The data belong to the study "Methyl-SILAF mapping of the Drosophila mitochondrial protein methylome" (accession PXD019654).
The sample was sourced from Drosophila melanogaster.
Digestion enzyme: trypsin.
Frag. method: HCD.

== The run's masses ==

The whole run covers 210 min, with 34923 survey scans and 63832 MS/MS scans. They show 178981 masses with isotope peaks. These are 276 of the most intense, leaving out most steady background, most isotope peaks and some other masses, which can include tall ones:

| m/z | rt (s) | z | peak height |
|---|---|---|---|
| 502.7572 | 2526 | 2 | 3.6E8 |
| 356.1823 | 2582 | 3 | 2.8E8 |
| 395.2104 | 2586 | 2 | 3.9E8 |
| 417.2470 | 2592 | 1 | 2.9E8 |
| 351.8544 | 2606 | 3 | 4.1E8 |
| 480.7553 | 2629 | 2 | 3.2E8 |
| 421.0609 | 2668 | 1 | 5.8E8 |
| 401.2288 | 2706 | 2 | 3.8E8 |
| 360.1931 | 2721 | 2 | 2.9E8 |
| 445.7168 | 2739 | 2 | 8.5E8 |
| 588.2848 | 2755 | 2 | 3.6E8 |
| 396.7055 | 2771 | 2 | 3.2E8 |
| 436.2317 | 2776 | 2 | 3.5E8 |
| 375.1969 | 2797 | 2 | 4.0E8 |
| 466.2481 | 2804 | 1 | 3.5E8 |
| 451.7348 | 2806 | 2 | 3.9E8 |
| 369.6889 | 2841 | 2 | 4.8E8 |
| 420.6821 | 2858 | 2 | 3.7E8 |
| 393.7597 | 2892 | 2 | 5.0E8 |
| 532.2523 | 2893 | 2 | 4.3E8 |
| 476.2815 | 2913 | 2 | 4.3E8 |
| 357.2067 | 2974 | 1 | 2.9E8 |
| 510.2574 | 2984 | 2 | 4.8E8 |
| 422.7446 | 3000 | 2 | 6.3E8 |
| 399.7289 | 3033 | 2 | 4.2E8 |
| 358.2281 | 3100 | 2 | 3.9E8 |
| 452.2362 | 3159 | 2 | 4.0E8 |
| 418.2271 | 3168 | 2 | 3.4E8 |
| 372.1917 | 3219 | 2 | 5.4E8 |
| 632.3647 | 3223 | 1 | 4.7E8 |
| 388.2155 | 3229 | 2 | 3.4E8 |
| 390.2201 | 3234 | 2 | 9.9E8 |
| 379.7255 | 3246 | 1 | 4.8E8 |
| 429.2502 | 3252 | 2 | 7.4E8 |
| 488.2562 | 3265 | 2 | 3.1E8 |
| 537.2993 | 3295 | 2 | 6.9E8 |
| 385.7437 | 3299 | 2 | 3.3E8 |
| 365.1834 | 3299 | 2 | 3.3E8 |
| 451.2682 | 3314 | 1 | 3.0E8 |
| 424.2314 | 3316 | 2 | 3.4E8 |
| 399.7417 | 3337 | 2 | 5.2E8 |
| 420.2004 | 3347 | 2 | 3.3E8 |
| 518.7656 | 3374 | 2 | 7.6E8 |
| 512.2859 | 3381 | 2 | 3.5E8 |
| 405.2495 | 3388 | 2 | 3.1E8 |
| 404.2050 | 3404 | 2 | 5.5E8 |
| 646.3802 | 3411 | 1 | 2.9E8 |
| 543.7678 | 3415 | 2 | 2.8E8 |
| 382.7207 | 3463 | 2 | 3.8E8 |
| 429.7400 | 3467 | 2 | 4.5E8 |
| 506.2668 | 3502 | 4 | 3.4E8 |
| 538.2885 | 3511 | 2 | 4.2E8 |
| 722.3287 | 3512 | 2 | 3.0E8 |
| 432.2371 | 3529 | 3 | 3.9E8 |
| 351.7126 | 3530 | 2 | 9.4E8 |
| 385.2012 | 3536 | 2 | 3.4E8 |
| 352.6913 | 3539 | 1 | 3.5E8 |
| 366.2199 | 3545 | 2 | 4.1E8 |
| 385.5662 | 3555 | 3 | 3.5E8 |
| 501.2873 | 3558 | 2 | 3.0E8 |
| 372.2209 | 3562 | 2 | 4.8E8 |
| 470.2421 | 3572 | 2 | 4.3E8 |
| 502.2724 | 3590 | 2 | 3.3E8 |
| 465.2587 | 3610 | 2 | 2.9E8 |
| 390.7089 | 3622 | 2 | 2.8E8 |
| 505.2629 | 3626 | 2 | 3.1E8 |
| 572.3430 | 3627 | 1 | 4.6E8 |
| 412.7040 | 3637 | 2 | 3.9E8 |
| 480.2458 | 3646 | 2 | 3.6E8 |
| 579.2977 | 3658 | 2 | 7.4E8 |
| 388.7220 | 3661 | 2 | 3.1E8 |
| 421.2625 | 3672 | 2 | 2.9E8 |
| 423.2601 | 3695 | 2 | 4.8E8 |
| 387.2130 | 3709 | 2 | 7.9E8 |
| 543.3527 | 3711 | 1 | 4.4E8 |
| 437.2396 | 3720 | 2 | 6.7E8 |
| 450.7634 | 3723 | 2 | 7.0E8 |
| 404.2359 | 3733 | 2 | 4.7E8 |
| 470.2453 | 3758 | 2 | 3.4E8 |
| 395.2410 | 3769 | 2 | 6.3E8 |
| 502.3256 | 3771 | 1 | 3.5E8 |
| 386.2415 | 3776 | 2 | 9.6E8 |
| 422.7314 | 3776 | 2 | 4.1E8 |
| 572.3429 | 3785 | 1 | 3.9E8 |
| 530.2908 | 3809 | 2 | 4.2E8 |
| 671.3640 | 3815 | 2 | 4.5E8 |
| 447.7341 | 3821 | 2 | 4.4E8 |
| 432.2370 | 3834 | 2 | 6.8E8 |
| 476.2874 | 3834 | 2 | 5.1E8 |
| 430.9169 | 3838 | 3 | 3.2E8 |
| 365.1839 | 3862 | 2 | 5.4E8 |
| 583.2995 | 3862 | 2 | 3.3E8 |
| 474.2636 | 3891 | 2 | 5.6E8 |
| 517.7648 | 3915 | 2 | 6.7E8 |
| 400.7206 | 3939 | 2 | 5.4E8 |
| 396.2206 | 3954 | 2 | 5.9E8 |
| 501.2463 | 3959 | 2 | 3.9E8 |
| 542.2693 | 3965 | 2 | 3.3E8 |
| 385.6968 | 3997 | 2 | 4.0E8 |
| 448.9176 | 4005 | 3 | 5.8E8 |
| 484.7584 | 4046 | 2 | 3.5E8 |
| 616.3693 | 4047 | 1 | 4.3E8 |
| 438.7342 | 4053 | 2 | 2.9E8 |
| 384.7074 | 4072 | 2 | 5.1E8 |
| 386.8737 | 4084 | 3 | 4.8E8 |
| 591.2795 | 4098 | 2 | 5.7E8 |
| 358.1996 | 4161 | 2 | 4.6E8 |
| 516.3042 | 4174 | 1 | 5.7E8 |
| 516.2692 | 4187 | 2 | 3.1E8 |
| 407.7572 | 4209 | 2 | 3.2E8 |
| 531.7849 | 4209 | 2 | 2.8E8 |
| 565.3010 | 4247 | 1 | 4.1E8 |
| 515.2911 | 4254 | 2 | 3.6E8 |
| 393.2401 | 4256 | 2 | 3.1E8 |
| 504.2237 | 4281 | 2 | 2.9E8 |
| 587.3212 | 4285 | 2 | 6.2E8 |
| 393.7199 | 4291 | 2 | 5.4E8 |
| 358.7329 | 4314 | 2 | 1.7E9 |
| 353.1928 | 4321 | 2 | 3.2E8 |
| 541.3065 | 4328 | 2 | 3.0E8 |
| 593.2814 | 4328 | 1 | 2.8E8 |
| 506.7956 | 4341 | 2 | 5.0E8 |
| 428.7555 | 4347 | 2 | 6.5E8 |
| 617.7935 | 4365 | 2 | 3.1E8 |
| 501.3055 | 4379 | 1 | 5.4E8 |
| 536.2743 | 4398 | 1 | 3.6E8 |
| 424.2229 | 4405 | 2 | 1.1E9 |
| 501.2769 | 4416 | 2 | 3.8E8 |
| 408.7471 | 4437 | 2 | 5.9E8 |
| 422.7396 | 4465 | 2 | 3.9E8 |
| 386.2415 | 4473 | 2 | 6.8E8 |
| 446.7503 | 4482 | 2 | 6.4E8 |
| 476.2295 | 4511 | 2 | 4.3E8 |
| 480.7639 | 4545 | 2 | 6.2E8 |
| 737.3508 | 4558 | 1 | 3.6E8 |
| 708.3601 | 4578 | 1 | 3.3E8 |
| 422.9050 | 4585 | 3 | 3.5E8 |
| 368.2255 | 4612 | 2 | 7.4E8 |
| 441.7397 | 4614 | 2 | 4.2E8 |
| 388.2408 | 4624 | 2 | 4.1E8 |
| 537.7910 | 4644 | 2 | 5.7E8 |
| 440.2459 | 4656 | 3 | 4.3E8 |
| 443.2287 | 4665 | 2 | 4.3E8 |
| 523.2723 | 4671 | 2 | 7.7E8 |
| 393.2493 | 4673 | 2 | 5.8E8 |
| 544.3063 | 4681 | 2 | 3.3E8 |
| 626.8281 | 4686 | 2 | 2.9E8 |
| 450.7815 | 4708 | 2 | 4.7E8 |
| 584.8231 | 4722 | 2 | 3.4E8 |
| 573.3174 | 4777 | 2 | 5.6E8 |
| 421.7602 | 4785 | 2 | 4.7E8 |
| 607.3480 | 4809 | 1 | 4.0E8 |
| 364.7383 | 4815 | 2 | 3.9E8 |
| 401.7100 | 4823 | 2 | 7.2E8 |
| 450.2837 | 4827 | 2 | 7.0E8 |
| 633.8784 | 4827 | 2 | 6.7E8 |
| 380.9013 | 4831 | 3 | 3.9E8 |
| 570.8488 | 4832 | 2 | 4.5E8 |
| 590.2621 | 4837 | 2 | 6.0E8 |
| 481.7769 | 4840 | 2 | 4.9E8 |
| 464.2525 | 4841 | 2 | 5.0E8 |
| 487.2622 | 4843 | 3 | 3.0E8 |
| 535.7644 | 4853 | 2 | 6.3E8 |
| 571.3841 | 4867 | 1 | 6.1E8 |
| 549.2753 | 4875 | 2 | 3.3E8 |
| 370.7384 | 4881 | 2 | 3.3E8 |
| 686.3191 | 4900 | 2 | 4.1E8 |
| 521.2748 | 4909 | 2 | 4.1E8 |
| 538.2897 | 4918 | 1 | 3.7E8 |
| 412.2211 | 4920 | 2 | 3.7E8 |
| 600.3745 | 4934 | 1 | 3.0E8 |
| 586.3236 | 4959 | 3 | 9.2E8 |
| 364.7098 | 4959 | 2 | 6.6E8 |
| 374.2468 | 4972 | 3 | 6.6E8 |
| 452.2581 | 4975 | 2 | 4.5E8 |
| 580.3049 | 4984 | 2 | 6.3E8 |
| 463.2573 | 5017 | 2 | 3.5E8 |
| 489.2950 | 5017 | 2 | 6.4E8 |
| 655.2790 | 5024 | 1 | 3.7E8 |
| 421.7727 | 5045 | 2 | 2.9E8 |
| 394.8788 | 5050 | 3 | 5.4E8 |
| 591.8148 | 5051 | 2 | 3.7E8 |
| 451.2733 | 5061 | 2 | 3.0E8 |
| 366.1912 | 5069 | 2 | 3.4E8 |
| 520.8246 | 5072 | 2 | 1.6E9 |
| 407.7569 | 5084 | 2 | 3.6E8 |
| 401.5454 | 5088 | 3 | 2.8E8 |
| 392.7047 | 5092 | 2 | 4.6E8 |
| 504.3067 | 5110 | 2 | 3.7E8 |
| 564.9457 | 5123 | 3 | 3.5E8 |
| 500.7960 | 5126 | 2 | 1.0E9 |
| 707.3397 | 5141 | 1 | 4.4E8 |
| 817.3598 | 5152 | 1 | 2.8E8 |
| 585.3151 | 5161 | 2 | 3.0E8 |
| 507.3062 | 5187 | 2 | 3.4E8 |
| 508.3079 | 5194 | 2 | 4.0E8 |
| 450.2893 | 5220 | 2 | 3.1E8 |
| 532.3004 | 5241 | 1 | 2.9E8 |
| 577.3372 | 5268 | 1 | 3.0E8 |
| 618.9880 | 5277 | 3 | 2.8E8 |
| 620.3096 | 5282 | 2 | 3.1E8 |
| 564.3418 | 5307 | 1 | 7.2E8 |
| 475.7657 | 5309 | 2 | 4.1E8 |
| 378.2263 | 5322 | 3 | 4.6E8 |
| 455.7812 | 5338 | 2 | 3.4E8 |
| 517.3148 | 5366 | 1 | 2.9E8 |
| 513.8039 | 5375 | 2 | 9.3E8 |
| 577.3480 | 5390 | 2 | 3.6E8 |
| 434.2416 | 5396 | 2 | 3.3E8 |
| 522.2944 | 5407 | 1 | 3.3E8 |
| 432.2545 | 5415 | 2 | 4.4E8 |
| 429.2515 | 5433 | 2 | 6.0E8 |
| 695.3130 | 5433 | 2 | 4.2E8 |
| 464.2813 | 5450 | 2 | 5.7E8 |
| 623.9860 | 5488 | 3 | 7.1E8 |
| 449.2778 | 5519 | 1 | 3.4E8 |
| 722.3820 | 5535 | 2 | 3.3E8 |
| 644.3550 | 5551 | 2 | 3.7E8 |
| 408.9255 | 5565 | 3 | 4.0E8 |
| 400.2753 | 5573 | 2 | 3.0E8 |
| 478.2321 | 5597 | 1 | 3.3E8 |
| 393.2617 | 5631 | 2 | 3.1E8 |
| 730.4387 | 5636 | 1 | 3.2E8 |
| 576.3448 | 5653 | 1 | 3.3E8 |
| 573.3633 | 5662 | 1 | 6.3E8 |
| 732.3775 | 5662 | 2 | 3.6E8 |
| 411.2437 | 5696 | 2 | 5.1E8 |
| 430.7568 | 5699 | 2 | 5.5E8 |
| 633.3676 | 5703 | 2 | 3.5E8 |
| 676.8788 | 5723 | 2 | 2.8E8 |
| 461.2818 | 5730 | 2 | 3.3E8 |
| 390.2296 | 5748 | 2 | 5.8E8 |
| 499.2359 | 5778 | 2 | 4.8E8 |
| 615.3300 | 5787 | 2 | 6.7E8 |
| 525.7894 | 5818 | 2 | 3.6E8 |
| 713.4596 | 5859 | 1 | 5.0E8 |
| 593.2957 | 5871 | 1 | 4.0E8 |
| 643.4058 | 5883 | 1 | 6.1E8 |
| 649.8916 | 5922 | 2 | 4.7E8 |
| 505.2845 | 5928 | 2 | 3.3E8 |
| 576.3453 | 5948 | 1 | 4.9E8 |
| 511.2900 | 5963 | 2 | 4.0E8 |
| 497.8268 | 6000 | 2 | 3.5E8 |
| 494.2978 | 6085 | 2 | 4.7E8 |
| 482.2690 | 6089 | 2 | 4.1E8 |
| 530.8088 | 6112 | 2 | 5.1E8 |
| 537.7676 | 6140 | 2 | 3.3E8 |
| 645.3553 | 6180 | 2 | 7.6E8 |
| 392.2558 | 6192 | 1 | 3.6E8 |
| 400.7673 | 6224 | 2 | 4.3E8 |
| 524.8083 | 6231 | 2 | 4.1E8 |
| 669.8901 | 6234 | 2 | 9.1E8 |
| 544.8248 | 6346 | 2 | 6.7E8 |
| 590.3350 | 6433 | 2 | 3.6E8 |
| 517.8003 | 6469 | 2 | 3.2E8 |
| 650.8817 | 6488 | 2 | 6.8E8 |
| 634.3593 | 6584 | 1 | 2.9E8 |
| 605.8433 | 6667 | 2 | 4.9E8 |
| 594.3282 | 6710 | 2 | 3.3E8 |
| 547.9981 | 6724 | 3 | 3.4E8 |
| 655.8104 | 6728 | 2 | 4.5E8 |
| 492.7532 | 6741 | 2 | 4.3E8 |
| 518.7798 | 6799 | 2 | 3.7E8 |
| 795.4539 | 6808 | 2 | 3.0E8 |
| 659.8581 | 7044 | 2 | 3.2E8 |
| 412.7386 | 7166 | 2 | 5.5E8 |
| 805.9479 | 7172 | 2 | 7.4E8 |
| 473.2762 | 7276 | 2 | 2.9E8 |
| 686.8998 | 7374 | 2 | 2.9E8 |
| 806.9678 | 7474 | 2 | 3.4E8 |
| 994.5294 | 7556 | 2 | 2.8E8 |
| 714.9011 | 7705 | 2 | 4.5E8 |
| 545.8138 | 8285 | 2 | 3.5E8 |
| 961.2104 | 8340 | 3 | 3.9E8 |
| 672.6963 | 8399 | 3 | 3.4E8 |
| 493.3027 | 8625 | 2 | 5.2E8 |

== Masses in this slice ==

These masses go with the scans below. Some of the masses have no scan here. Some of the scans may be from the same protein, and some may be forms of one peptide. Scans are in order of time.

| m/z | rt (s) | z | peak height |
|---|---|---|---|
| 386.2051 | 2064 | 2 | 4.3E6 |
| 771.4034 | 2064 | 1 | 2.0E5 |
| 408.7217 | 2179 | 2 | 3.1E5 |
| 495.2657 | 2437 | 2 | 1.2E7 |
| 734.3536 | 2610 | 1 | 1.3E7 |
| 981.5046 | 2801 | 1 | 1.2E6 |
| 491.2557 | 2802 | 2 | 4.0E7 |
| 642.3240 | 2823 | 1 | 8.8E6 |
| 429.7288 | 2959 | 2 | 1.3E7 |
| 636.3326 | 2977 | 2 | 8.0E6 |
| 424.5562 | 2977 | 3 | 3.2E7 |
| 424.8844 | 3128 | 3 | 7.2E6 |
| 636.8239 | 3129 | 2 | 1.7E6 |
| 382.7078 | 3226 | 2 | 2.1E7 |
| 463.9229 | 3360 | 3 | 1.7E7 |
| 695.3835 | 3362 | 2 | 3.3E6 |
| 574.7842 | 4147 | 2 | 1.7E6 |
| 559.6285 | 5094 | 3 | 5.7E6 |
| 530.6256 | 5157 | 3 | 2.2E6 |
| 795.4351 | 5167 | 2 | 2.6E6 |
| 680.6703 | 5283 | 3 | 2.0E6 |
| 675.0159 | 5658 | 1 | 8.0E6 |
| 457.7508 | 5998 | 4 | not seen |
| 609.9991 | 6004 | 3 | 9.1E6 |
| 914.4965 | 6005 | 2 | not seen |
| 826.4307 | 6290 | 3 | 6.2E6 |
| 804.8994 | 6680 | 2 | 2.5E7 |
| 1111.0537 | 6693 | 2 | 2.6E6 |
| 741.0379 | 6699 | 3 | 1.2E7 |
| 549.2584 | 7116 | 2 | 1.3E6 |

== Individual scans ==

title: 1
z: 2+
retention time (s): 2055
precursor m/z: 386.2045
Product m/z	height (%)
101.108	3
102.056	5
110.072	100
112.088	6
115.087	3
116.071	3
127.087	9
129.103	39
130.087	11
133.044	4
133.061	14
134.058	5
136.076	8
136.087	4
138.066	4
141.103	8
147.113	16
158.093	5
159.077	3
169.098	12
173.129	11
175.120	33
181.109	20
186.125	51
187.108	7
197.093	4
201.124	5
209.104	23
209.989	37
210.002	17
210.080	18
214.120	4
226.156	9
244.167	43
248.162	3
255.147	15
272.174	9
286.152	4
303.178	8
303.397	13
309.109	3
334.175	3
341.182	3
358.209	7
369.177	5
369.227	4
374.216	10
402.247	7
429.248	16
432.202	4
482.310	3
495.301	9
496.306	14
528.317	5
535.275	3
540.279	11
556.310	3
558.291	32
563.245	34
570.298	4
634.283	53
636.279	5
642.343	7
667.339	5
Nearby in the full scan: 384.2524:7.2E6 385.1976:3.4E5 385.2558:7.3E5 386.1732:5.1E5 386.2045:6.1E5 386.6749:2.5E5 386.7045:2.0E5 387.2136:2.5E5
Candidates:
1. NVEANPK [near certain]
Source protein: NADH dehydrogenase [ubiquinone] 1 alpha subcomplex subunit 9, mitochondrial (ND-39, Q9VPE2)
Identified fragments: 101.108 is immonium K; 102.056 is immonium E; 129.103 is y1-H2O; 130.087 is y1-NH3; 147.113 is y1; 186.125 is a2; 197.093 is b2-NH3; 214.120 is b2; 226.156 is y2-H2O; 244.167 is y2; 341.182 is y3-NH3; 358.209 is y3; 429.248 is y4; 540.279 is y5-H2O; 558.291 is y5

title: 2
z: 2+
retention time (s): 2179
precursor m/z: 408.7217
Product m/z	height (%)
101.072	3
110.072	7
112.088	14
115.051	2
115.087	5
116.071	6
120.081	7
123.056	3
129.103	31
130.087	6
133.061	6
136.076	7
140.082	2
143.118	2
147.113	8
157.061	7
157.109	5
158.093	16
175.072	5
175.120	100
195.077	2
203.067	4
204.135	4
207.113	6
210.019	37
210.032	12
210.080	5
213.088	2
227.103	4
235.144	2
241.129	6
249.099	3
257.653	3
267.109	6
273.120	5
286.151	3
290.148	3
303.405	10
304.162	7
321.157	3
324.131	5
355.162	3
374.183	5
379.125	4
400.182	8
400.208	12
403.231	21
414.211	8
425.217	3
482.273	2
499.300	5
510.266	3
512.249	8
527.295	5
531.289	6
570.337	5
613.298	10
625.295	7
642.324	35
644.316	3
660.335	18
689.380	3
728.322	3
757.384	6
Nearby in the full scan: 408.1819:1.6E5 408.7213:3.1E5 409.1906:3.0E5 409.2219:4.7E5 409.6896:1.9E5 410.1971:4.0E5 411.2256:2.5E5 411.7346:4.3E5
Candidates:
1. REAGVER [very likely]
Source protein: NADH dehydrogenase [ubiquinone] 1 alpha subcomplex subunit 9, mitochondrial (ND-39, Q9VPE2)
Identified fragments: 112.088 is immonium R-NH3; 157.109 is y1-H2O; 158.093 is y1-NH3; 175.120 is y1; 286.151 is b2; 304.162 is y2; 400.208 is prec-NH3++; 403.231 is y3; 414.211 is b4; 531.289 is y5; 625.295 is b6-NH3; 642.324 is b6; 660.335 is y6

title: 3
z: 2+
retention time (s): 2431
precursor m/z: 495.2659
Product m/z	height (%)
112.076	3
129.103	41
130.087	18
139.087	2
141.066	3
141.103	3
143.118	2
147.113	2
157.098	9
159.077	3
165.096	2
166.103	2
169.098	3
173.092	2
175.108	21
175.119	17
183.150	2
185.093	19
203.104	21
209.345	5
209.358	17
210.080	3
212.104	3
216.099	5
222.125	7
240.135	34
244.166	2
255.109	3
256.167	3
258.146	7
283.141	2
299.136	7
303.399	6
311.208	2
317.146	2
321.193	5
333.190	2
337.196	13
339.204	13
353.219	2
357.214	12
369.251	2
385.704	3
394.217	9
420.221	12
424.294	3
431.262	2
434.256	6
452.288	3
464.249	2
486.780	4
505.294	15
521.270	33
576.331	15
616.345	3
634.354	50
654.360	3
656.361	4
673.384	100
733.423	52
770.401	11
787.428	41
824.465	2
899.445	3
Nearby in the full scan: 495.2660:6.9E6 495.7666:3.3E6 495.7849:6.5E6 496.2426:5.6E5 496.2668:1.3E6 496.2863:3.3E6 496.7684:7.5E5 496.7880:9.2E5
Candidates:
1. TTNPAAMKR [near certain]
Source protein: NADH dehydrogenase [ubiquinone] 1 alpha subcomplex subunit 9, mitochondrial (ND-39, Q9VPE2)
Identified fragments: 141.103 is internal PA-CO; 169.098 is internal PA; 175.108 is a2; 175.119 is y1; 185.093 is b2-H2O; 203.104 is b2; 212.104 is internal NP; 216.099 is internal TN; 240.135 is internal PAA; 283.141 is internal NPA; 299.136 is b3-H2O; 317.146 is b3; 337.196 is y6++; 385.704 is y7-NH3++; 394.217 is y7++; 434.256 is y3; 505.294 is y4; 576.331 is y5; 656.361 is y6-NH3; 673.384 is y6; 770.401 is y7-NH3; 787.428 is y7

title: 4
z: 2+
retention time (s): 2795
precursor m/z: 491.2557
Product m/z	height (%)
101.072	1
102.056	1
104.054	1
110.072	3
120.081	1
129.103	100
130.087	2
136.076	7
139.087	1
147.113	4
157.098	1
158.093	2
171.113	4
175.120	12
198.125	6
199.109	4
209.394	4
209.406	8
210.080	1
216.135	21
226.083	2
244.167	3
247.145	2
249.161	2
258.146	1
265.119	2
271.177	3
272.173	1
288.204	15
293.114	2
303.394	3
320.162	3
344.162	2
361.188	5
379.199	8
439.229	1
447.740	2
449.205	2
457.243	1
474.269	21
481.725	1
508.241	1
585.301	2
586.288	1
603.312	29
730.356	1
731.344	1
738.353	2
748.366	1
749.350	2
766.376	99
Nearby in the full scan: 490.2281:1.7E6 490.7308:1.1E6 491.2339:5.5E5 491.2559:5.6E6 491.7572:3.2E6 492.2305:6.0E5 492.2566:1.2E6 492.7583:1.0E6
Candidates:
1. SKYEGELR [near certain]
Source protein: NADH dehydrogenase [ubiquinone] 1 alpha subcomplex subunit 9, mitochondrial (ND-39, Q9VPE2)
Identified fragments: 102.056 is immonium E; 136.076 is immonium Y; 158.093 is y1-NH3; 175.120 is y1; 198.125 is b2-H2O; 199.109 is b2-NH3; 216.135 is b2; 265.119 is internal YE-CO; 271.177 is y2-NH3; 288.204 is y2; 293.114 is internal YE; 361.188 is b3-H2O; 379.199 is b3; 439.229 is y7-NH3++; 447.740 is y7++; 457.243 is y4-NH3; 474.269 is y4; 508.241 is b4; 585.301 is y5-H2O; 586.288 is y5-NH3; 603.312 is y5; 748.366 is y6-H2O; 749.350 is y6-NH3; 766.376 is y6

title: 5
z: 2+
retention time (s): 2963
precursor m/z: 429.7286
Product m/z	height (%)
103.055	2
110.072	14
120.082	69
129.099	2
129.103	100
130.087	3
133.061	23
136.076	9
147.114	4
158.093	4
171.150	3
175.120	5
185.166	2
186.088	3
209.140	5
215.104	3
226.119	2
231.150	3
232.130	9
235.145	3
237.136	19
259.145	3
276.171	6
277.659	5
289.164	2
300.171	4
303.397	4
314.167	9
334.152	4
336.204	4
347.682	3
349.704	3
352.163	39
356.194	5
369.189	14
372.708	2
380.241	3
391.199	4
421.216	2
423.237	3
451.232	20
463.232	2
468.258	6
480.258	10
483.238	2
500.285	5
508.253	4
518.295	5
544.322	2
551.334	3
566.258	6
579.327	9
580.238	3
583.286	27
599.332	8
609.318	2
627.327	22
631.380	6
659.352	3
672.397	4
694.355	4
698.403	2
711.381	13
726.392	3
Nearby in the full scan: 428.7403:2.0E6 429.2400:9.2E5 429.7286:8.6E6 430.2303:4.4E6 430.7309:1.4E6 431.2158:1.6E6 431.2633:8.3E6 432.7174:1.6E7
Candidates:
1. FKDVHVN [near certain]
Source protein: NADH dehydrogenase [ubiquinone] 1 alpha subcomplex subunit 9, mitochondrial (ND-39, Q9VPE2)
Identified fragments: 110.072 is immonium H; 120.082 is immonium F; 133.061 is y1; 209.140 is internal VH-CO; 215.104 is y2-NH3; 226.119 is y4-NH3++; 232.130 is y2; 237.136 is internal VH; 259.145 is b2-NH3; 276.171 is b2; 314.167 is b5++; 336.204 is internal VHV; 347.682 is y6-NH3++; 352.163 is y3-NH3; 356.194 is y6++; 369.189 is y3; 391.199 is b3; 421.216 is prec-NH3++; 451.232 is y4-NH3; 468.258 is y4; 480.258 is internal KDVH; 566.258 is y5-NH3; 583.286 is y5; 599.332 is a5; 609.318 is b5-H2O; 627.327 is b5; 694.355 is y6-NH3; 698.403 is a6; 711.381 is y6; 726.392 is b6

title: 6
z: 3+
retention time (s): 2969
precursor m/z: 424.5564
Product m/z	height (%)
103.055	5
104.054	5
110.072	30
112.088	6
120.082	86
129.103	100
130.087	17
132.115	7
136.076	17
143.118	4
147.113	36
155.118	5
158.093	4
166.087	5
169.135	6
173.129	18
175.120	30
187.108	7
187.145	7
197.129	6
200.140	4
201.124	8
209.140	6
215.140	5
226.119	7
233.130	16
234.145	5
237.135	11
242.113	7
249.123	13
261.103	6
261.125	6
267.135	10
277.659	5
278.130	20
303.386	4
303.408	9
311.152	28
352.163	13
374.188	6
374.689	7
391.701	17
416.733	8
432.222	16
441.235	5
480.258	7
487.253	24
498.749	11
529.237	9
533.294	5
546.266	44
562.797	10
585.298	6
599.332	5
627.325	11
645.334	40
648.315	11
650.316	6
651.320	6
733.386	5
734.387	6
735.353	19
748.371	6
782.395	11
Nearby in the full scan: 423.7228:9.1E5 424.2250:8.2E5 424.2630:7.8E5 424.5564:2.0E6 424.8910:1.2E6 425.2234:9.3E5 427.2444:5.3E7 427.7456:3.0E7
Against scan 5, this peptide measures about 413.20 Da heavier. Shared peaks include that scan's b5. Moved by the same mass, divided by the ion's charge: that scan's y1 to 546.266 (y5 here), y2 to 645.334 (y6 here), y3 to 782.395 (y7 here), y6++ to 562.797 (y10++ here).
Candidates:
1. FKDVHVNGAER [near certain]
Source protein: NADH dehydrogenase [ubiquinone] 1 alpha subcomplex subunit 9, mitochondrial (ND-39, Q9VPE2)
Identified fragments: 110.072 is immonium H; 112.088 is immonium R-NH3; 120.082 is immonium F; 158.093 is y1-NH3; 175.120 is y1; 352.163 is internal DVH; 391.701 is y7++; 432.222 is y4; 441.235 is y8++; 480.258 is internal KDVH; 498.749 is y9++; 529.237 is y5-NH3; 546.266 is y5; 562.797 is y10++; 599.332 is a5; 627.325 is b5; 645.334 is y6; 782.395 is y7

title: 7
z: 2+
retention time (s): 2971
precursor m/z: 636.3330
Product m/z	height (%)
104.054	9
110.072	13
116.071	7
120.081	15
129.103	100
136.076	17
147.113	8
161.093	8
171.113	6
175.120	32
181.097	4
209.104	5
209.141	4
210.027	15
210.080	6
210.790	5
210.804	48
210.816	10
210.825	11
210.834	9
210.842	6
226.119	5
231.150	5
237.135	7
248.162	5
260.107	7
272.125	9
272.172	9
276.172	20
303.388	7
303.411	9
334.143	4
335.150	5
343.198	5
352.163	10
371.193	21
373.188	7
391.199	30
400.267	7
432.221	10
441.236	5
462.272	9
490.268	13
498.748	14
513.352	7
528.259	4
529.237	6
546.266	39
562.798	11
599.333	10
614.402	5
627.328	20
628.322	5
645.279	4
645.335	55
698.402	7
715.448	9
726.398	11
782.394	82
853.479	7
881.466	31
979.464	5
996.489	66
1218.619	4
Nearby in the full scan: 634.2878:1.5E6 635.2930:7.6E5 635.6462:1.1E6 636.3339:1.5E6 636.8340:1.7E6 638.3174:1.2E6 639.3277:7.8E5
Same neutral mass as scan 6, in a different charge state and at about the same time. The peaks in common include scan 6's y1, y4, y5, y6, y7, y8++, y9++ and y10++.
Candidates:
1. FKDVHVNGAER [near certain]
Source protein: NADH dehydrogenase [ubiquinone] 1 alpha subcomplex subunit 9, mitochondrial (ND-39, Q9VPE2)
Identified fragments: 110.072 is immonium H; 120.081 is immonium F; 175.120 is y1; 209.141 is internal VH-CO; 237.135 is internal VH; 276.172 is b2; 343.198 is internal KDV; 352.163 is internal DVH; 373.188 is b3-H2O; 391.199 is b3; 432.221 is y4; 441.236 is y8++; 462.272 is a4; 490.268 is b4; 498.748 is y9++; 528.259 is y5-H2O; 529.237 is y5-NH3; 546.266 is y5; 562.798 is y10++; 599.333 is a5; 627.328 is b5; 645.335 is y6; 698.402 is a6; 726.398 is b6; 782.394 is y7; 881.466 is y8; 979.464 is y9-NH3; 996.489 is y9

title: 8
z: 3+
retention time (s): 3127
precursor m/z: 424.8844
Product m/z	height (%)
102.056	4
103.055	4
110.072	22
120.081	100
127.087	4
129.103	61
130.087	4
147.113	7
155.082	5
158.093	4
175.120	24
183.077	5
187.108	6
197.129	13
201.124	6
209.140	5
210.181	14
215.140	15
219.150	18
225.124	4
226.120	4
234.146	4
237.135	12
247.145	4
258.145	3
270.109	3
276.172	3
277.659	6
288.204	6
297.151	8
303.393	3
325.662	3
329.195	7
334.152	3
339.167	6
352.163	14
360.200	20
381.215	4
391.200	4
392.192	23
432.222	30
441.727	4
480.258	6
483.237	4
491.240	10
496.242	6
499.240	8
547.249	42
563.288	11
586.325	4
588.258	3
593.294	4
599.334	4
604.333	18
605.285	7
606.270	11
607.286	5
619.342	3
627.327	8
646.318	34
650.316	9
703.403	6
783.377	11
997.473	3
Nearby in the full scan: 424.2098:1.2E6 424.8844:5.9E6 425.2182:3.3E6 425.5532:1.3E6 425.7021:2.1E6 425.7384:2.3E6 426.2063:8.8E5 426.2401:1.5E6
Against scan 7, the neutral mass is about 0.98 Da heavier. Recurring here: that scan's b2, b3, b5, y1 and y4. Shifted by that mass, divided by the ion's charge: that scan's y5 to 547.249, y6 to 646.318, y7 to 783.377, y8++ to 441.727, y9 to 997.473.
Candidates:
1. FKDVHVN[Deamidated]GAER [near certain]
Source protein: NADH dehydrogenase [ubiquinone] 1 alpha subcomplex subunit 9, mitochondrial (ND-39, Q9VPE2)
Identified fragments: 102.056 is immonium E; 110.072 is immonium H; 120.081 is immonium F; 158.093 is y1-NH3; 175.120 is y1; 209.140 is internal VH-CO; 237.135 is internal VH; 276.172 is b2; 352.163 is internal DVH; 391.200 is b3; 392.192 is y7++; 432.222 is y4; 441.727 is y8++; 480.258 is internal KDVH; 499.240 is y9++; 547.249 is y5; 563.288 is y10++; 599.334 is a5; 627.327 is b5; 646.318 is y6; 783.377 is y7; 997.473 is y9

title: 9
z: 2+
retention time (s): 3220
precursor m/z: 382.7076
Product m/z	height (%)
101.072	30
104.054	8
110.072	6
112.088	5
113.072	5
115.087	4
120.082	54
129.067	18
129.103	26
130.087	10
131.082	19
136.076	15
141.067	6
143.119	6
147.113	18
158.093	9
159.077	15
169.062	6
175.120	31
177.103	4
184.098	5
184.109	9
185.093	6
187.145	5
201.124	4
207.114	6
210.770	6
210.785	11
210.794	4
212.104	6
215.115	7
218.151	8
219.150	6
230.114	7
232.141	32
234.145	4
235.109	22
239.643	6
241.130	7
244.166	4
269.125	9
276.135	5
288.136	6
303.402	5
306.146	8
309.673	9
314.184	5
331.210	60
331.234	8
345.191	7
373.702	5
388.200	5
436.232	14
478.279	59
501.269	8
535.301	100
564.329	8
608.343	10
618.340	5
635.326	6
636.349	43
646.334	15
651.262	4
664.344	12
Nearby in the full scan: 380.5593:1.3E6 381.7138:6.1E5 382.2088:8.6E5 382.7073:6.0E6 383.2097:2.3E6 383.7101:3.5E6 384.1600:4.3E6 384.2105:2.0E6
Candidates:
1. GATGFVGR [near certain]
Source protein: NADH dehydrogenase [ubiquinone] 1 alpha subcomplex subunit 9, mitochondrial (ND-39, Q9VPE2)
Identified fragments: 101.072 is a2; 112.088 is immonium R-NH3; 120.082 is immonium F; 129.067 is b2; 131.082 is internal TG-CO; 141.067 is internal TG-H2O; 158.093 is y1-NH3; 159.077 is internal TG; 175.120 is y1; 212.104 is b3-H2O; 215.115 is y2-NH3; 230.114 is b3; 232.141 is y2; 239.643 is y4++; 269.125 is b4-H2O; 288.136 is internal TGF-H2O; 306.146 is internal TGF; 309.673 is y6-H2O++; 314.184 is y3-NH3; 331.210 is y3; 345.191 is y7-H2O++; 373.702 is prec-H2O++; 478.279 is y4; 535.301 is y5; 618.340 is y6-H2O; 636.349 is y6

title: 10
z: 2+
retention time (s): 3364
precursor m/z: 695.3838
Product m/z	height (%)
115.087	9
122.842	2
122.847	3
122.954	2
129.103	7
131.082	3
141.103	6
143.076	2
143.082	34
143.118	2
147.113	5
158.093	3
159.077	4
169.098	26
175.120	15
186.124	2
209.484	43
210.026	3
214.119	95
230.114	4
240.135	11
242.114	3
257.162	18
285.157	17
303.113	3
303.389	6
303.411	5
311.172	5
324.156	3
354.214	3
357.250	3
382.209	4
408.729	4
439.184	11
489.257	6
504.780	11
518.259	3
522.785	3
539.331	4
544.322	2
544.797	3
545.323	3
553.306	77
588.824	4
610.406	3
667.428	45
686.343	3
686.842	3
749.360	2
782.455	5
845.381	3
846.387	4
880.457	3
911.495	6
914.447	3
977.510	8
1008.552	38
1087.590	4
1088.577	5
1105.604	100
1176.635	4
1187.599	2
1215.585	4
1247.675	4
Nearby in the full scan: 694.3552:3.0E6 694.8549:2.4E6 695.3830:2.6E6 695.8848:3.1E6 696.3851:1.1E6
Candidates:
1. AAAAPPEDGPRPLK [near certain]
Source protein: NADH dehydrogenase [ubiquinone] 1 alpha subcomplex subunit 9, mitochondrial (ND-39, Q9VPE2)
Identified fragments: 115.087 is a2; 129.103 is y1-H2O; 141.103 is internal AP-CO; 143.082 is b2; 147.113 is y1; 169.098 is internal AP; 186.124 is a3; 214.119 is b3; 240.135 is internal AAP; 257.162 is a4; 285.157 is b4; 311.172 is internal AAAP; 324.156 is internal PPE; 354.214 is a5; 357.250 is y3; 382.209 is b5; 439.184 is internal PPED; 504.780 is y9++; 544.797 is y10-NH3++; 553.306 is y10++; 588.824 is y11++; 610.406 is y5; 667.428 is y6; 782.455 is y7; 911.495 is y8; 1008.552 is y9; 1087.590 is y10-H2O; 1088.577 is y10-NH3; 1105.604 is y10; 1176.635 is y11; 1247.675 is y12

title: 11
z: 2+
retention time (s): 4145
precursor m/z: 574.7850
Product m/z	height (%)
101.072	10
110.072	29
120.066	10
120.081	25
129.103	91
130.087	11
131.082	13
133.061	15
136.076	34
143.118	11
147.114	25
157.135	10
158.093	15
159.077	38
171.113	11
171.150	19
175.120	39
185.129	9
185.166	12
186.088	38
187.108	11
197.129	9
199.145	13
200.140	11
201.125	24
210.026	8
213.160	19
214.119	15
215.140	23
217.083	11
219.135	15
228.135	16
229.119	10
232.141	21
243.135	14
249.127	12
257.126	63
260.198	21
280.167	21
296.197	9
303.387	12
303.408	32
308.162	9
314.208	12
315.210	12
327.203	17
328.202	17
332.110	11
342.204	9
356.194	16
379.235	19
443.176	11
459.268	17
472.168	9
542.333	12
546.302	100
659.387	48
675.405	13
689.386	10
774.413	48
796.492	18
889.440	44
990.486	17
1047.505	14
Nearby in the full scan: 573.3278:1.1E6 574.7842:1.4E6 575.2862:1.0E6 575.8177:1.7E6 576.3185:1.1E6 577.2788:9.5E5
Candidates:
1. TGTDDISNLGR [near certain]
Source protein: Protein croquemort (crq, Q27367)
Identified fragments: 131.082 is a2; 158.093 is y1-NH3; 159.077 is b2; 175.120 is y1; 232.141 is y2; 328.202 is y3-NH3; 332.110 is internal TDD; 459.268 is y4; 472.168 is b5-H2O; 546.302 is y5; 659.387 is y6; 774.413 is y7; 889.440 is y8; 990.486 is y9; 1047.505 is y10

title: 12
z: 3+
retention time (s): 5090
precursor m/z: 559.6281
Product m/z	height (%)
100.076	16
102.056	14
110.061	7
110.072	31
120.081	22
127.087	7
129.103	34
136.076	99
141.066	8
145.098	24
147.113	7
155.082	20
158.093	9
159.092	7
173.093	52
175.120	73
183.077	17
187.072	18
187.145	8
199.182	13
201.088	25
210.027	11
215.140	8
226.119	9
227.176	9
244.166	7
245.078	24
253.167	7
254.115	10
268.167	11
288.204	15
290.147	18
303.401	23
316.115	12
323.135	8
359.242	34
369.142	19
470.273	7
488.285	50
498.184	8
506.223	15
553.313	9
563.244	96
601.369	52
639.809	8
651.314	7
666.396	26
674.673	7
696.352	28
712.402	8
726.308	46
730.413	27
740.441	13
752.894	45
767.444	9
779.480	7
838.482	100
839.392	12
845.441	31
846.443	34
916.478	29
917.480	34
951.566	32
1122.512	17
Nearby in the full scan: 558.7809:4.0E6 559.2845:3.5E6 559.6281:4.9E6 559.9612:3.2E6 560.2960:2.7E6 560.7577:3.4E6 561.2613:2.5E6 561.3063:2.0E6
Candidates:
1. ATIIRPADIYGSEDR [near certain]
Source protein: NADH dehydrogenase [ubiquinone] 1 alpha subcomplex subunit 9, mitochondrial (ND-39, Q9VPE2)
Identified fragments: 102.056 is immonium E; 136.076 is immonium Y; 145.098 is a2; 155.082 is b2-H2O; 158.093 is y1-NH3; 173.093 is b2; 175.120 is y1; 187.072 is internal AD; 187.145 is internal TI-CO; 199.182 is internal II-CO; 215.140 is internal TI; 227.176 is internal II; 245.078 is internal ED; 268.167 is b3-H2O; 290.147 is y2; 506.223 is y4; 563.244 is y5; 639.809 is y11++; 696.352 is y12++; 726.308 is y6; 752.894 is y13++; 838.482 is b8; 839.392 is y7; 951.566 is b9; 1122.512 is y10

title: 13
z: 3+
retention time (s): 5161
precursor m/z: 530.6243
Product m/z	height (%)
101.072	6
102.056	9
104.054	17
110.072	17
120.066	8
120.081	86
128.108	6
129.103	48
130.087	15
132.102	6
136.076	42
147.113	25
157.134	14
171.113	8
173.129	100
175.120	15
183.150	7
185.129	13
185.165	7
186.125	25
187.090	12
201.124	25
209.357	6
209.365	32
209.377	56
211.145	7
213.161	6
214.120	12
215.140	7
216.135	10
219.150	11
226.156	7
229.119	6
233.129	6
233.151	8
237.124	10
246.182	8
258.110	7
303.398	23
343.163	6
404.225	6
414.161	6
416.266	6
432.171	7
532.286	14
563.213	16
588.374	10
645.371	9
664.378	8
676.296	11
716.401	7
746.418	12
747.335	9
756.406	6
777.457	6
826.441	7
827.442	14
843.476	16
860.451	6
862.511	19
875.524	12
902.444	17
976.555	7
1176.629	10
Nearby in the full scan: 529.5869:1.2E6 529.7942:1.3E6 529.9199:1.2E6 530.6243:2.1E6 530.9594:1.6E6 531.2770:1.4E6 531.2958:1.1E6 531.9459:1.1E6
Candidates:
1. SLNVEANPKDLYVK [very likely]
Source protein: NADH dehydrogenase [ubiquinone] 1 alpha subcomplex subunit 9, mitochondrial (ND-39, Q9VPE2)
Identified fragments: 102.056 is immonium E; 129.103 is y1-H2O; 130.087 is y1-NH3; 136.076 is immonium Y; 147.113 is y1; 173.129 is a2; 201.124 is b2; 246.182 is y2; 343.163 is internal NVE; 716.401 is internal PKDLYV; 862.511 is y7; 976.555 is y8; 1176.629 is y10

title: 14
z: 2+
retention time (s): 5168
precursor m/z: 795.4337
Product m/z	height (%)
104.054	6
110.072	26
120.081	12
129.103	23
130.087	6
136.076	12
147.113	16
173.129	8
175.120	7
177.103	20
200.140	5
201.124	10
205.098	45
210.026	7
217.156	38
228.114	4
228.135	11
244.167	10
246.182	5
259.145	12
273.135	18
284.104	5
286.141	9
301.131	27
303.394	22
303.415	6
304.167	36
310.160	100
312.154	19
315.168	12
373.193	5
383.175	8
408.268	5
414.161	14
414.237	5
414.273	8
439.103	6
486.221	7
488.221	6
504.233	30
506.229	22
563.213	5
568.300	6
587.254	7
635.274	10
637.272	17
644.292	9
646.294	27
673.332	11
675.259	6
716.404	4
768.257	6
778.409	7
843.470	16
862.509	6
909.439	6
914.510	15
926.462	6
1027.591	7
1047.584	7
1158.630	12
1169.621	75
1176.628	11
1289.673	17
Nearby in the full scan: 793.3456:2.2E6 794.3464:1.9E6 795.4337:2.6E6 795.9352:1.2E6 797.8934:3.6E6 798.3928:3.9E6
Same neutral mass as scan 13, at another charge and at about the same time. Recurring here: scan 13's b2, y1, y2, y7 and y10.
Candidates:
1. SLNVEANPKDLYVK [very likely]
Source protein: NADH dehydrogenase [ubiquinone] 1 alpha subcomplex subunit 9, mitochondrial (ND-39, Q9VPE2)
Identified fragments: 129.103 is y1-H2O; 130.087 is y1-NH3; 136.076 is immonium Y; 147.113 is y1; 173.129 is a2; 201.124 is b2; 246.182 is y2; 315.168 is b3; 414.237 is b4; 862.509 is y7; 1047.584 is y9; 1158.630 is y10-H2O; 1176.628 is y10

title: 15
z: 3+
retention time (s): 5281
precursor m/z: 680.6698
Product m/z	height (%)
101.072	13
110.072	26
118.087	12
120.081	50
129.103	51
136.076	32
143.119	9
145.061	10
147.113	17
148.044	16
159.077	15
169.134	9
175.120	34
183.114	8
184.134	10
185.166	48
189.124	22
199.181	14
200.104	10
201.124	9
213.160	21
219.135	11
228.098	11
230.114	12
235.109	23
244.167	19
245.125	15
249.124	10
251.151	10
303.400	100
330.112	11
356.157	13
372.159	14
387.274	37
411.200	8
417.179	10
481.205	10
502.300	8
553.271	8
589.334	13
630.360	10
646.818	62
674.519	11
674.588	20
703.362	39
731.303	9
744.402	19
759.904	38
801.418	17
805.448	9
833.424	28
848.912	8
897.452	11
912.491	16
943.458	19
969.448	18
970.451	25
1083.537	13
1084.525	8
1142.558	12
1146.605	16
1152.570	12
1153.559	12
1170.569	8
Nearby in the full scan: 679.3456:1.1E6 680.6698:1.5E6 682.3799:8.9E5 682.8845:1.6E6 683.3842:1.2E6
Candidates:
1. SGTQM[Oxidation]ILPYRGDDSDVIR as its M+1 isotope [near certain]
Source protein: NADH dehydrogenase [ubiquinone] 1 alpha subcomplex subunit 9, mitochondrial (ND-39, Q9VPE2)
Identified fragments: 101.072 is immonium Q; 136.076 is immonium Y; 145.061 is b2; 175.120 is y1; 228.098 is b3-H2O; 356.157 is b4-H2O; 387.274 is y3; 502.300 is y4; 589.334 is y5; 646.818 is y11++; 703.362 is y12++; 759.904 is y13++; 801.418 is y14-CH4SO++; 833.424 is y14++; 897.452 is y15++

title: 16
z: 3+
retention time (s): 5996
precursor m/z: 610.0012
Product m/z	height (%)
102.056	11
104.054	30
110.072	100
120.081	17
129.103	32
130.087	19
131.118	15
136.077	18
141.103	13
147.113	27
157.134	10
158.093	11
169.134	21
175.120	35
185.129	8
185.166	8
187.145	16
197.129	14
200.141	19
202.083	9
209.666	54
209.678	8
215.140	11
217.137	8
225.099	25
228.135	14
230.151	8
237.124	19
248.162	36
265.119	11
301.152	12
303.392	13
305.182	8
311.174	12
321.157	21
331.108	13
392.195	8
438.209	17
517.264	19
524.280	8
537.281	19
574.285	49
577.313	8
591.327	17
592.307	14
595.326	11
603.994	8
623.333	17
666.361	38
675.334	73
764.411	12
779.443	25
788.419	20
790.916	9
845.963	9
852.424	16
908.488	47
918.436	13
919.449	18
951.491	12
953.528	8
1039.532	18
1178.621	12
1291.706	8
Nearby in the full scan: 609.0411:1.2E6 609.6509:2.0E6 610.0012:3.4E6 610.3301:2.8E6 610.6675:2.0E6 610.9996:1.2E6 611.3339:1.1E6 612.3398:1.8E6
Candidates:
1. HSNVVINLVGRDFETK [very likely]
Source protein: NADH dehydrogenase [ubiquinone] 1 alpha subcomplex subunit 9, mitochondrial (ND-39, Q9VPE2)
Identified fragments: 102.056 is immonium E; 110.072 is immonium H; 120.081 is immonium F; 129.103 is y1-H2O; 130.087 is y1-NH3; 147.113 is y1; 225.099 is b2; 230.151 is y2-H2O; 248.162 is y2; 301.152 is internal SNV; 438.209 is b4; 537.281 is b5; 603.994 is prec-H2O+++; 764.411 is b7; 790.916 is b14++; 845.963 is y15++; 852.424 is y7; 951.491 is y8; 1178.621 is y10; 1291.706 is y11
Likely also present: TAIHTAAIEMLTGPDSAK, 3+, precursor 609.65. Ions: 305.182 is y3; 517.264 is y5; 574.285 is y6; 595.326 is b6; 666.361 is b7; 675.334 is y7; 779.443 is b8; 788.419 is y8; 908.488 is b9; 1039.532 is b10

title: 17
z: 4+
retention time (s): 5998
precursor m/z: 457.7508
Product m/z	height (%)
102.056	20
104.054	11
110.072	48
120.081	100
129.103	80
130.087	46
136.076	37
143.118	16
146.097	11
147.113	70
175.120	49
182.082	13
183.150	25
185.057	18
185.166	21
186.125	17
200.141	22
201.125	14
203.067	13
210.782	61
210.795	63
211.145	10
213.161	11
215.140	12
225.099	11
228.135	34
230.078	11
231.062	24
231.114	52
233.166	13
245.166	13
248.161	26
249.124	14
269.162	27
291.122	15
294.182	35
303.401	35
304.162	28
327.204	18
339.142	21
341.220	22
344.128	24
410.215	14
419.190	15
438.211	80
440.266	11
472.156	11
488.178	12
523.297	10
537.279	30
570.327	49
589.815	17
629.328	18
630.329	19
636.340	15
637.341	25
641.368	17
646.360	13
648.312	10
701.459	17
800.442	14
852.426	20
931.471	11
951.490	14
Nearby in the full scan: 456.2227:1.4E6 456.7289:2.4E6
Same neutral mass as scan 16, in a different charge state and at about the same time. Shared peaks include that scan's b2, b4, b5, y1, y2, y7 and y8.
Candidates:
1. HSNVVINLVGRDFETK [near certain]
Source protein: NADH dehydrogenase [ubiquinone] 1 alpha subcomplex subunit 9, mitochondrial (ND-39, Q9VPE2)
Identified fragments: 102.056 is immonium E; 110.072 is immonium H; 120.081 is immonium F; 129.103 is y1-H2O; 130.087 is y1-NH3; 147.113 is y1; 225.099 is b2; 248.161 is y2; 327.204 is internal VIN; 339.142 is b3; 341.220 is internal INL; 410.215 is a4; 438.211 is b4; 537.279 is b5; 589.815 is y10++; 646.360 is y11++; 852.426 is y7; 951.490 is y8

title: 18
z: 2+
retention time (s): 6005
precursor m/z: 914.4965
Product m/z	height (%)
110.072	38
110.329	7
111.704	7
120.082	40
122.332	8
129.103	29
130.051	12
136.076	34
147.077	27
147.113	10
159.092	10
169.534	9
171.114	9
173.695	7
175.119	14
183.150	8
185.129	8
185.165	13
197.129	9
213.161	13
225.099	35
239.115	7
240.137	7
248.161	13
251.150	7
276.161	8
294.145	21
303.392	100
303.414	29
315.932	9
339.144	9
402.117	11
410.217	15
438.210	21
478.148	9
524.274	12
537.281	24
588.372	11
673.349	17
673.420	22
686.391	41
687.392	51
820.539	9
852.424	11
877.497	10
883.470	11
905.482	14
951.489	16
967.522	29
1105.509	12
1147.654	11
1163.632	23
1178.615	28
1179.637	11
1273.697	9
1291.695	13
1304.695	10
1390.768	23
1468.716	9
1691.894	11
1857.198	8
Same neutral mass as scan 16, at another charge and at about the same time. The peaks in common include scan 16's b4, b5, y1, y2, y7, y8, y10 and y11.
Candidates:
1. HSNVVINLVGRDFETK [near certain]
Source protein: NADH dehydrogenase [ubiquinone] 1 alpha subcomplex subunit 9, mitochondrial (ND-39, Q9VPE2)
Identified fragments: 110.072 is immonium H; 120.082 is immonium F; 129.103 is y1-H2O; 147.113 is y1; 225.099 is b2; 248.161 is y2; 339.144 is b3; 410.217 is a4; 438.210 is b4; 524.274 is y4; 537.281 is b5; 852.424 is y7; 877.497 is b8; 905.482 is prec-H2O++; 951.489 is y8; 1178.615 is y10; 1273.697 is y11-H2O; 1291.695 is y11; 1304.695 is b12; 1390.768 is y12

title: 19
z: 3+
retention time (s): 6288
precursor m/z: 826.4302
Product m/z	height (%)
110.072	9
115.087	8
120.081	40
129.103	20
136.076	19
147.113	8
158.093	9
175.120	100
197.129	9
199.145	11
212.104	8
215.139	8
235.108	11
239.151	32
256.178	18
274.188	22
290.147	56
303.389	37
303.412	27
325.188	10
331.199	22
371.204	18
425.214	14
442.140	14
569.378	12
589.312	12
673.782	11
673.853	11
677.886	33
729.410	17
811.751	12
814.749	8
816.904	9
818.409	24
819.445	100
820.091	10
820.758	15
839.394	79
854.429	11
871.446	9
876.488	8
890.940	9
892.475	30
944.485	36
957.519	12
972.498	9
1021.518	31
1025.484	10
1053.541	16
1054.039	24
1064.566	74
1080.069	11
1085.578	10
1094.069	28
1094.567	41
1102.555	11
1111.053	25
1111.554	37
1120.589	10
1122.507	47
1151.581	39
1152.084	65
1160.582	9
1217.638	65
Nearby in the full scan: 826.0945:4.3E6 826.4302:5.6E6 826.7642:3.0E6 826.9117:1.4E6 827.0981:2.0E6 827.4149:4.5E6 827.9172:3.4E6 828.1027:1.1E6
Candidates:
1. VRDAFPNATIIRPADIYGSEDR as its M+1 isotope [near certain]
Source protein: NADH dehydrogenase [ubiquinone] 1 alpha subcomplex subunit 9, mitochondrial (ND-39, Q9VPE2)
Identified fragments: 120.081 is immonium F; 136.076 is immonium Y; 158.093 is y1-NH3; 175.120 is y1; 197.129 is internal TI-H2O; 212.104 is internal PN; 215.139 is internal TI; 239.151 is b2-NH3; 256.178 is b2; 290.147 is y2; 371.204 is b3; 425.214 is b4-NH3; 589.312 is b5; 677.886 is b12++; 819.445 is b15++; 820.091 is prec-H2O+++; 839.394 is y7; 871.446 is b8; 944.485 is y17++; 957.519 is b17++; 972.498 is b9; 1053.541 is y19++; 1054.039 is y19++ iso1; 1085.578 is b10; 1094.069 is b20++; 1094.567 is b20++ iso1; 1111.053 is y20++; 1111.554 is y20++ iso1; 1122.507 is y10; 1151.581 is b21++; 1152.084 is b21++ iso1

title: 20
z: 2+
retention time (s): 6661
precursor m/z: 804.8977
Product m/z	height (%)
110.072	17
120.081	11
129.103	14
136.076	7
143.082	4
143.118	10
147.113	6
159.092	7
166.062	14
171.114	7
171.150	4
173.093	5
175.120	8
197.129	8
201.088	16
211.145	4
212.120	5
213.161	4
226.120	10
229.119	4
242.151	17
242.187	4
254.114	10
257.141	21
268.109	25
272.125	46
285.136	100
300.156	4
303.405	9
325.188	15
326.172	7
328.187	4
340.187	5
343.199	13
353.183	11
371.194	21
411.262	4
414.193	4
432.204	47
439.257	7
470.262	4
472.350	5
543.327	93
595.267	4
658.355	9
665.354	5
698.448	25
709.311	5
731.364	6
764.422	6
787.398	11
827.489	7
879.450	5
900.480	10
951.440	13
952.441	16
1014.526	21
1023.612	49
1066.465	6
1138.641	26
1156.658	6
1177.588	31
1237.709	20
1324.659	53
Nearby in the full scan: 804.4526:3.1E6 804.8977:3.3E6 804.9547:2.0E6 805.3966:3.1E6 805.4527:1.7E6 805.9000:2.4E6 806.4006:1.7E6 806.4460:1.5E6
Candidates:
1. FHFYNLEDPASIR [near certain]
Source protein: NADH dehydrogenase [ubiquinone] 1 alpha subcomplex subunit 9, mitochondrial (ND-39, Q9VPE2)
Identified fragments: 110.072 is immonium H; 120.081 is immonium F; 136.076 is immonium Y; 175.120 is y1; 257.141 is a2; 285.136 is b2; 414.193 is b3-H2O; 432.204 is b3; 543.327 is y5; 595.267 is b4; 658.355 is y6; 709.311 is b5; 731.364 is y12++; 787.398 is y7; 900.480 is y8; 951.440 is b7; 952.441 is b7 iso1; 1014.526 is y9; 1066.465 is b8; 1177.588 is y10; 1324.659 is y11

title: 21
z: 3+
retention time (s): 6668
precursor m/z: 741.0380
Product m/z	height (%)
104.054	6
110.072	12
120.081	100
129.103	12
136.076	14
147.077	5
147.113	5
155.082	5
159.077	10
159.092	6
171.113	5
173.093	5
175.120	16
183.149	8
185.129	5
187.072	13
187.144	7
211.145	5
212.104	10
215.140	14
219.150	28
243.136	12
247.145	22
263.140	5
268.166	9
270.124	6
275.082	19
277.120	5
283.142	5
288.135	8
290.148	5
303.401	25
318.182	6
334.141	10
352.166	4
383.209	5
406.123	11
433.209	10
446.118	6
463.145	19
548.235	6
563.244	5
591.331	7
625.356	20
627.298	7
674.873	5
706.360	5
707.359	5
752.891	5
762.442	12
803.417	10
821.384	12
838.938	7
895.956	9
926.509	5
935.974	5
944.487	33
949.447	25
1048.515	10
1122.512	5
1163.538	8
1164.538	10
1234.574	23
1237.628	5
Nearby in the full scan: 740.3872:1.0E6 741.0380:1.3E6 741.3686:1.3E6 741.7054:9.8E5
Against scan 12, the neutral mass is about 544.23 Da heavier. Shared peaks include that scan's y1, y2, y5, y10 and y13++.
Candidates:
1. DAFPNATIIRPADIYGSEDR [near certain]
Source protein: NADH dehydrogenase [ubiquinone] 1 alpha subcomplex subunit 9, mitochondrial (ND-39, Q9VPE2)
Identified fragments: 120.081 is immonium F; 136.076 is immonium Y; 159.077 is a2; 175.120 is y1; 187.072 is b2; 283.142 is internal PNA; 290.148 is y2; 334.141 is b3; 563.244 is y5; 752.891 is y13++; 803.417 is y14++; 821.384 is y7-H2O; 838.938 is y15++; 895.956 is y16++; 935.974 is y17-NH3++; 944.487 is y17++; 1122.512 is y10

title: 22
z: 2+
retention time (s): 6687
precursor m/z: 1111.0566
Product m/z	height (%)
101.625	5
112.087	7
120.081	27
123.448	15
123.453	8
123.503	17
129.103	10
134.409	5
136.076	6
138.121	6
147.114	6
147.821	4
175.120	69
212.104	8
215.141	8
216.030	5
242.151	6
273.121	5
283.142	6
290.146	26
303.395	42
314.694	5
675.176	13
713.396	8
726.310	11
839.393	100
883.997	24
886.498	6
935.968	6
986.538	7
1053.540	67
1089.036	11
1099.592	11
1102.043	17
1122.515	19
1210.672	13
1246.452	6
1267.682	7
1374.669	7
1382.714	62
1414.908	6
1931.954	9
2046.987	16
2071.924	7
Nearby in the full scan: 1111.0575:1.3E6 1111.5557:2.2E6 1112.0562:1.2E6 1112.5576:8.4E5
The same neutral mass as scan 21, in a different charge state and at about the same time. The peaks in common include that scan's y1, y2 and y10.
Candidates:
1. DAFPNATIIRPADIYGSEDR [very likely]
Source protein: NADH dehydrogenase [ubiquinone] 1 alpha subcomplex subunit 9, mitochondrial (ND-39, Q9VPE2)
Identified fragments: 112.087 is immonium R-NH3; 120.081 is immonium F; 136.076 is immonium Y; 175.120 is y1; 212.104 is internal PN; 215.141 is internal TI; 273.121 is y2-NH3; 283.142 is internal PNA; 290.146 is y2; 726.310 is y6; 839.393 is y7; 935.968 is y17-NH3++; 1053.540 is y19++; 1099.592 is b10; 1102.043 is prec-H2O++; 1122.515 is y10; 1267.682 is b12; 1374.669 is y12-NH3; 1382.714 is b13; 1931.954 is b18; 2046.987 is b19

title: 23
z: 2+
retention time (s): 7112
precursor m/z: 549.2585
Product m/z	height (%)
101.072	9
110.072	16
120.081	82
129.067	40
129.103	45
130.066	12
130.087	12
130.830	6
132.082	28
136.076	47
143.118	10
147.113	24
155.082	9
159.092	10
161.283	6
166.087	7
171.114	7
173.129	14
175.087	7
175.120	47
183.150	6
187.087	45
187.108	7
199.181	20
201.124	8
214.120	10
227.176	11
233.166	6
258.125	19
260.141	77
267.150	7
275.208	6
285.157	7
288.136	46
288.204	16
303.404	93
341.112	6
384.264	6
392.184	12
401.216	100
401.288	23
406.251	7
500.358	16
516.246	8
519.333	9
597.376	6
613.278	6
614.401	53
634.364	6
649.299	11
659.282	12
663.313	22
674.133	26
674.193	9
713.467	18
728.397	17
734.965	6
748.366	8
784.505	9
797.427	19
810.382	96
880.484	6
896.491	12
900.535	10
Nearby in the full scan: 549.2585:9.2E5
Candidates:
1. TWFFDPER [very likely]
Source protein: Protein croquemort (crq, Q27367)
Identified fragments: 120.081 is immonium F; 159.092 is immonium W; 175.120 is y1; 260.141 is a2; 288.136 is b2; 401.216 is y3; 516.246 is y4; 663.313 is y5; 810.382 is y6
Likely also present: LSPGFNQDAVNVILR, 3+, precursor 548.30. Ions: 201.124 is b2; 288.204 is y2; 401.288 is y3; 500.358 is y4; 614.401 is y5; 713.467 is y6; 784.505 is y7

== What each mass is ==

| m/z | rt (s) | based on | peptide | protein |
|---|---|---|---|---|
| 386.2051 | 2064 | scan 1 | NVEANPK | ND-39 |
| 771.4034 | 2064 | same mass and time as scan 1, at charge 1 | NVEANPK | ND-39 |
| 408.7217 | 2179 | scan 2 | REAGVER | ND-39 |
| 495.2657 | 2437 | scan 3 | TTNPAAMKR | ND-39 |
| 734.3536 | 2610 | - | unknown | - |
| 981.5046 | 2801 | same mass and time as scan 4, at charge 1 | SKYEGELR | ND-39 |
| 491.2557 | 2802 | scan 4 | SKYEGELR | ND-39 |
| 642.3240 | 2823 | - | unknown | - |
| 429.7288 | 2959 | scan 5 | FKDVHVN | ND-39 |
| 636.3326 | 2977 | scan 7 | FKDVHVNGAER | ND-39 |
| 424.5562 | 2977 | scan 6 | FKDVHVNGAER | ND-39 |
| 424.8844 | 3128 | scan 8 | FKDVHVN[Deamidated]GAER | ND-39 |
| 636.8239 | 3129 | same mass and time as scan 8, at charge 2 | FKDVHVN[Deamidated]GAER | ND-39 |
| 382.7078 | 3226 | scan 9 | GATGFVGR | ND-39 |
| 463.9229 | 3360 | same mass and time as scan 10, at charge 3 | AAAAPPEDGPRPLK | ND-39 |
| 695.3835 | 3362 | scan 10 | AAAAPPEDGPRPLK | ND-39 |
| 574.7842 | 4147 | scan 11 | TGTDDISNLGR | crq |
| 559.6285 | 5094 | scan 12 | ATIIRPADIYGSEDR | ND-39 |
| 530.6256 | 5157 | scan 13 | SLNVEANPKDLYVK | ND-39 |
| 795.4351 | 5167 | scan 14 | SLNVEANPKDLYVK | ND-39 |
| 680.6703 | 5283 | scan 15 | SGTQM[Oxidation]ILPYRGDDSDVIR as its M+1 isotope | ND-39 |
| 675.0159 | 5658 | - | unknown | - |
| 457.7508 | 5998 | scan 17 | HSNVVINLVGRDFETK | ND-39 |
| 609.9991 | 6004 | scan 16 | HSNVVINLVGRDFETK | ND-39 |
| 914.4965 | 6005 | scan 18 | HSNVVINLVGRDFETK | ND-39 |
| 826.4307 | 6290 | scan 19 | VRDAFPNATIIRPADIYGSEDR as its M+1 isotope | ND-39 |
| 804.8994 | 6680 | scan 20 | FHFYNLEDPASIR | ND-39 |
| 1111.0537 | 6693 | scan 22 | DAFPNATIIRPADIYGSEDR | ND-39 |
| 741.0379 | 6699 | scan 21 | DAFPNATIIRPADIYGSEDR | ND-39 |
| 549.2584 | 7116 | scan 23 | TWFFDPER | crq |

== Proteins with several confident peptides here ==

- Scans 1, 2, 3, 4, 5, 6, 7, 8, 9, 10, 12, 13, 14, 15, 16, 17, 18, 19, 20, 21 and 22: 15 peptides of NADH dehydrogenase [ubiquinone] 1 alpha subcomplex subunit 9, mitochondrial (ND-39, Q9VPE2). These scans cover residues 31-53, 70-77, 86-103, 115-127, 132-147, 151-161, 167-173, 179-192 and 200-229 of its 416 residues.
- Scans 11 and 23: 2 peptides of Protein croquemort (crq, Q27367). These scans cover residues 120-127 and 229-239 of its 491 residues.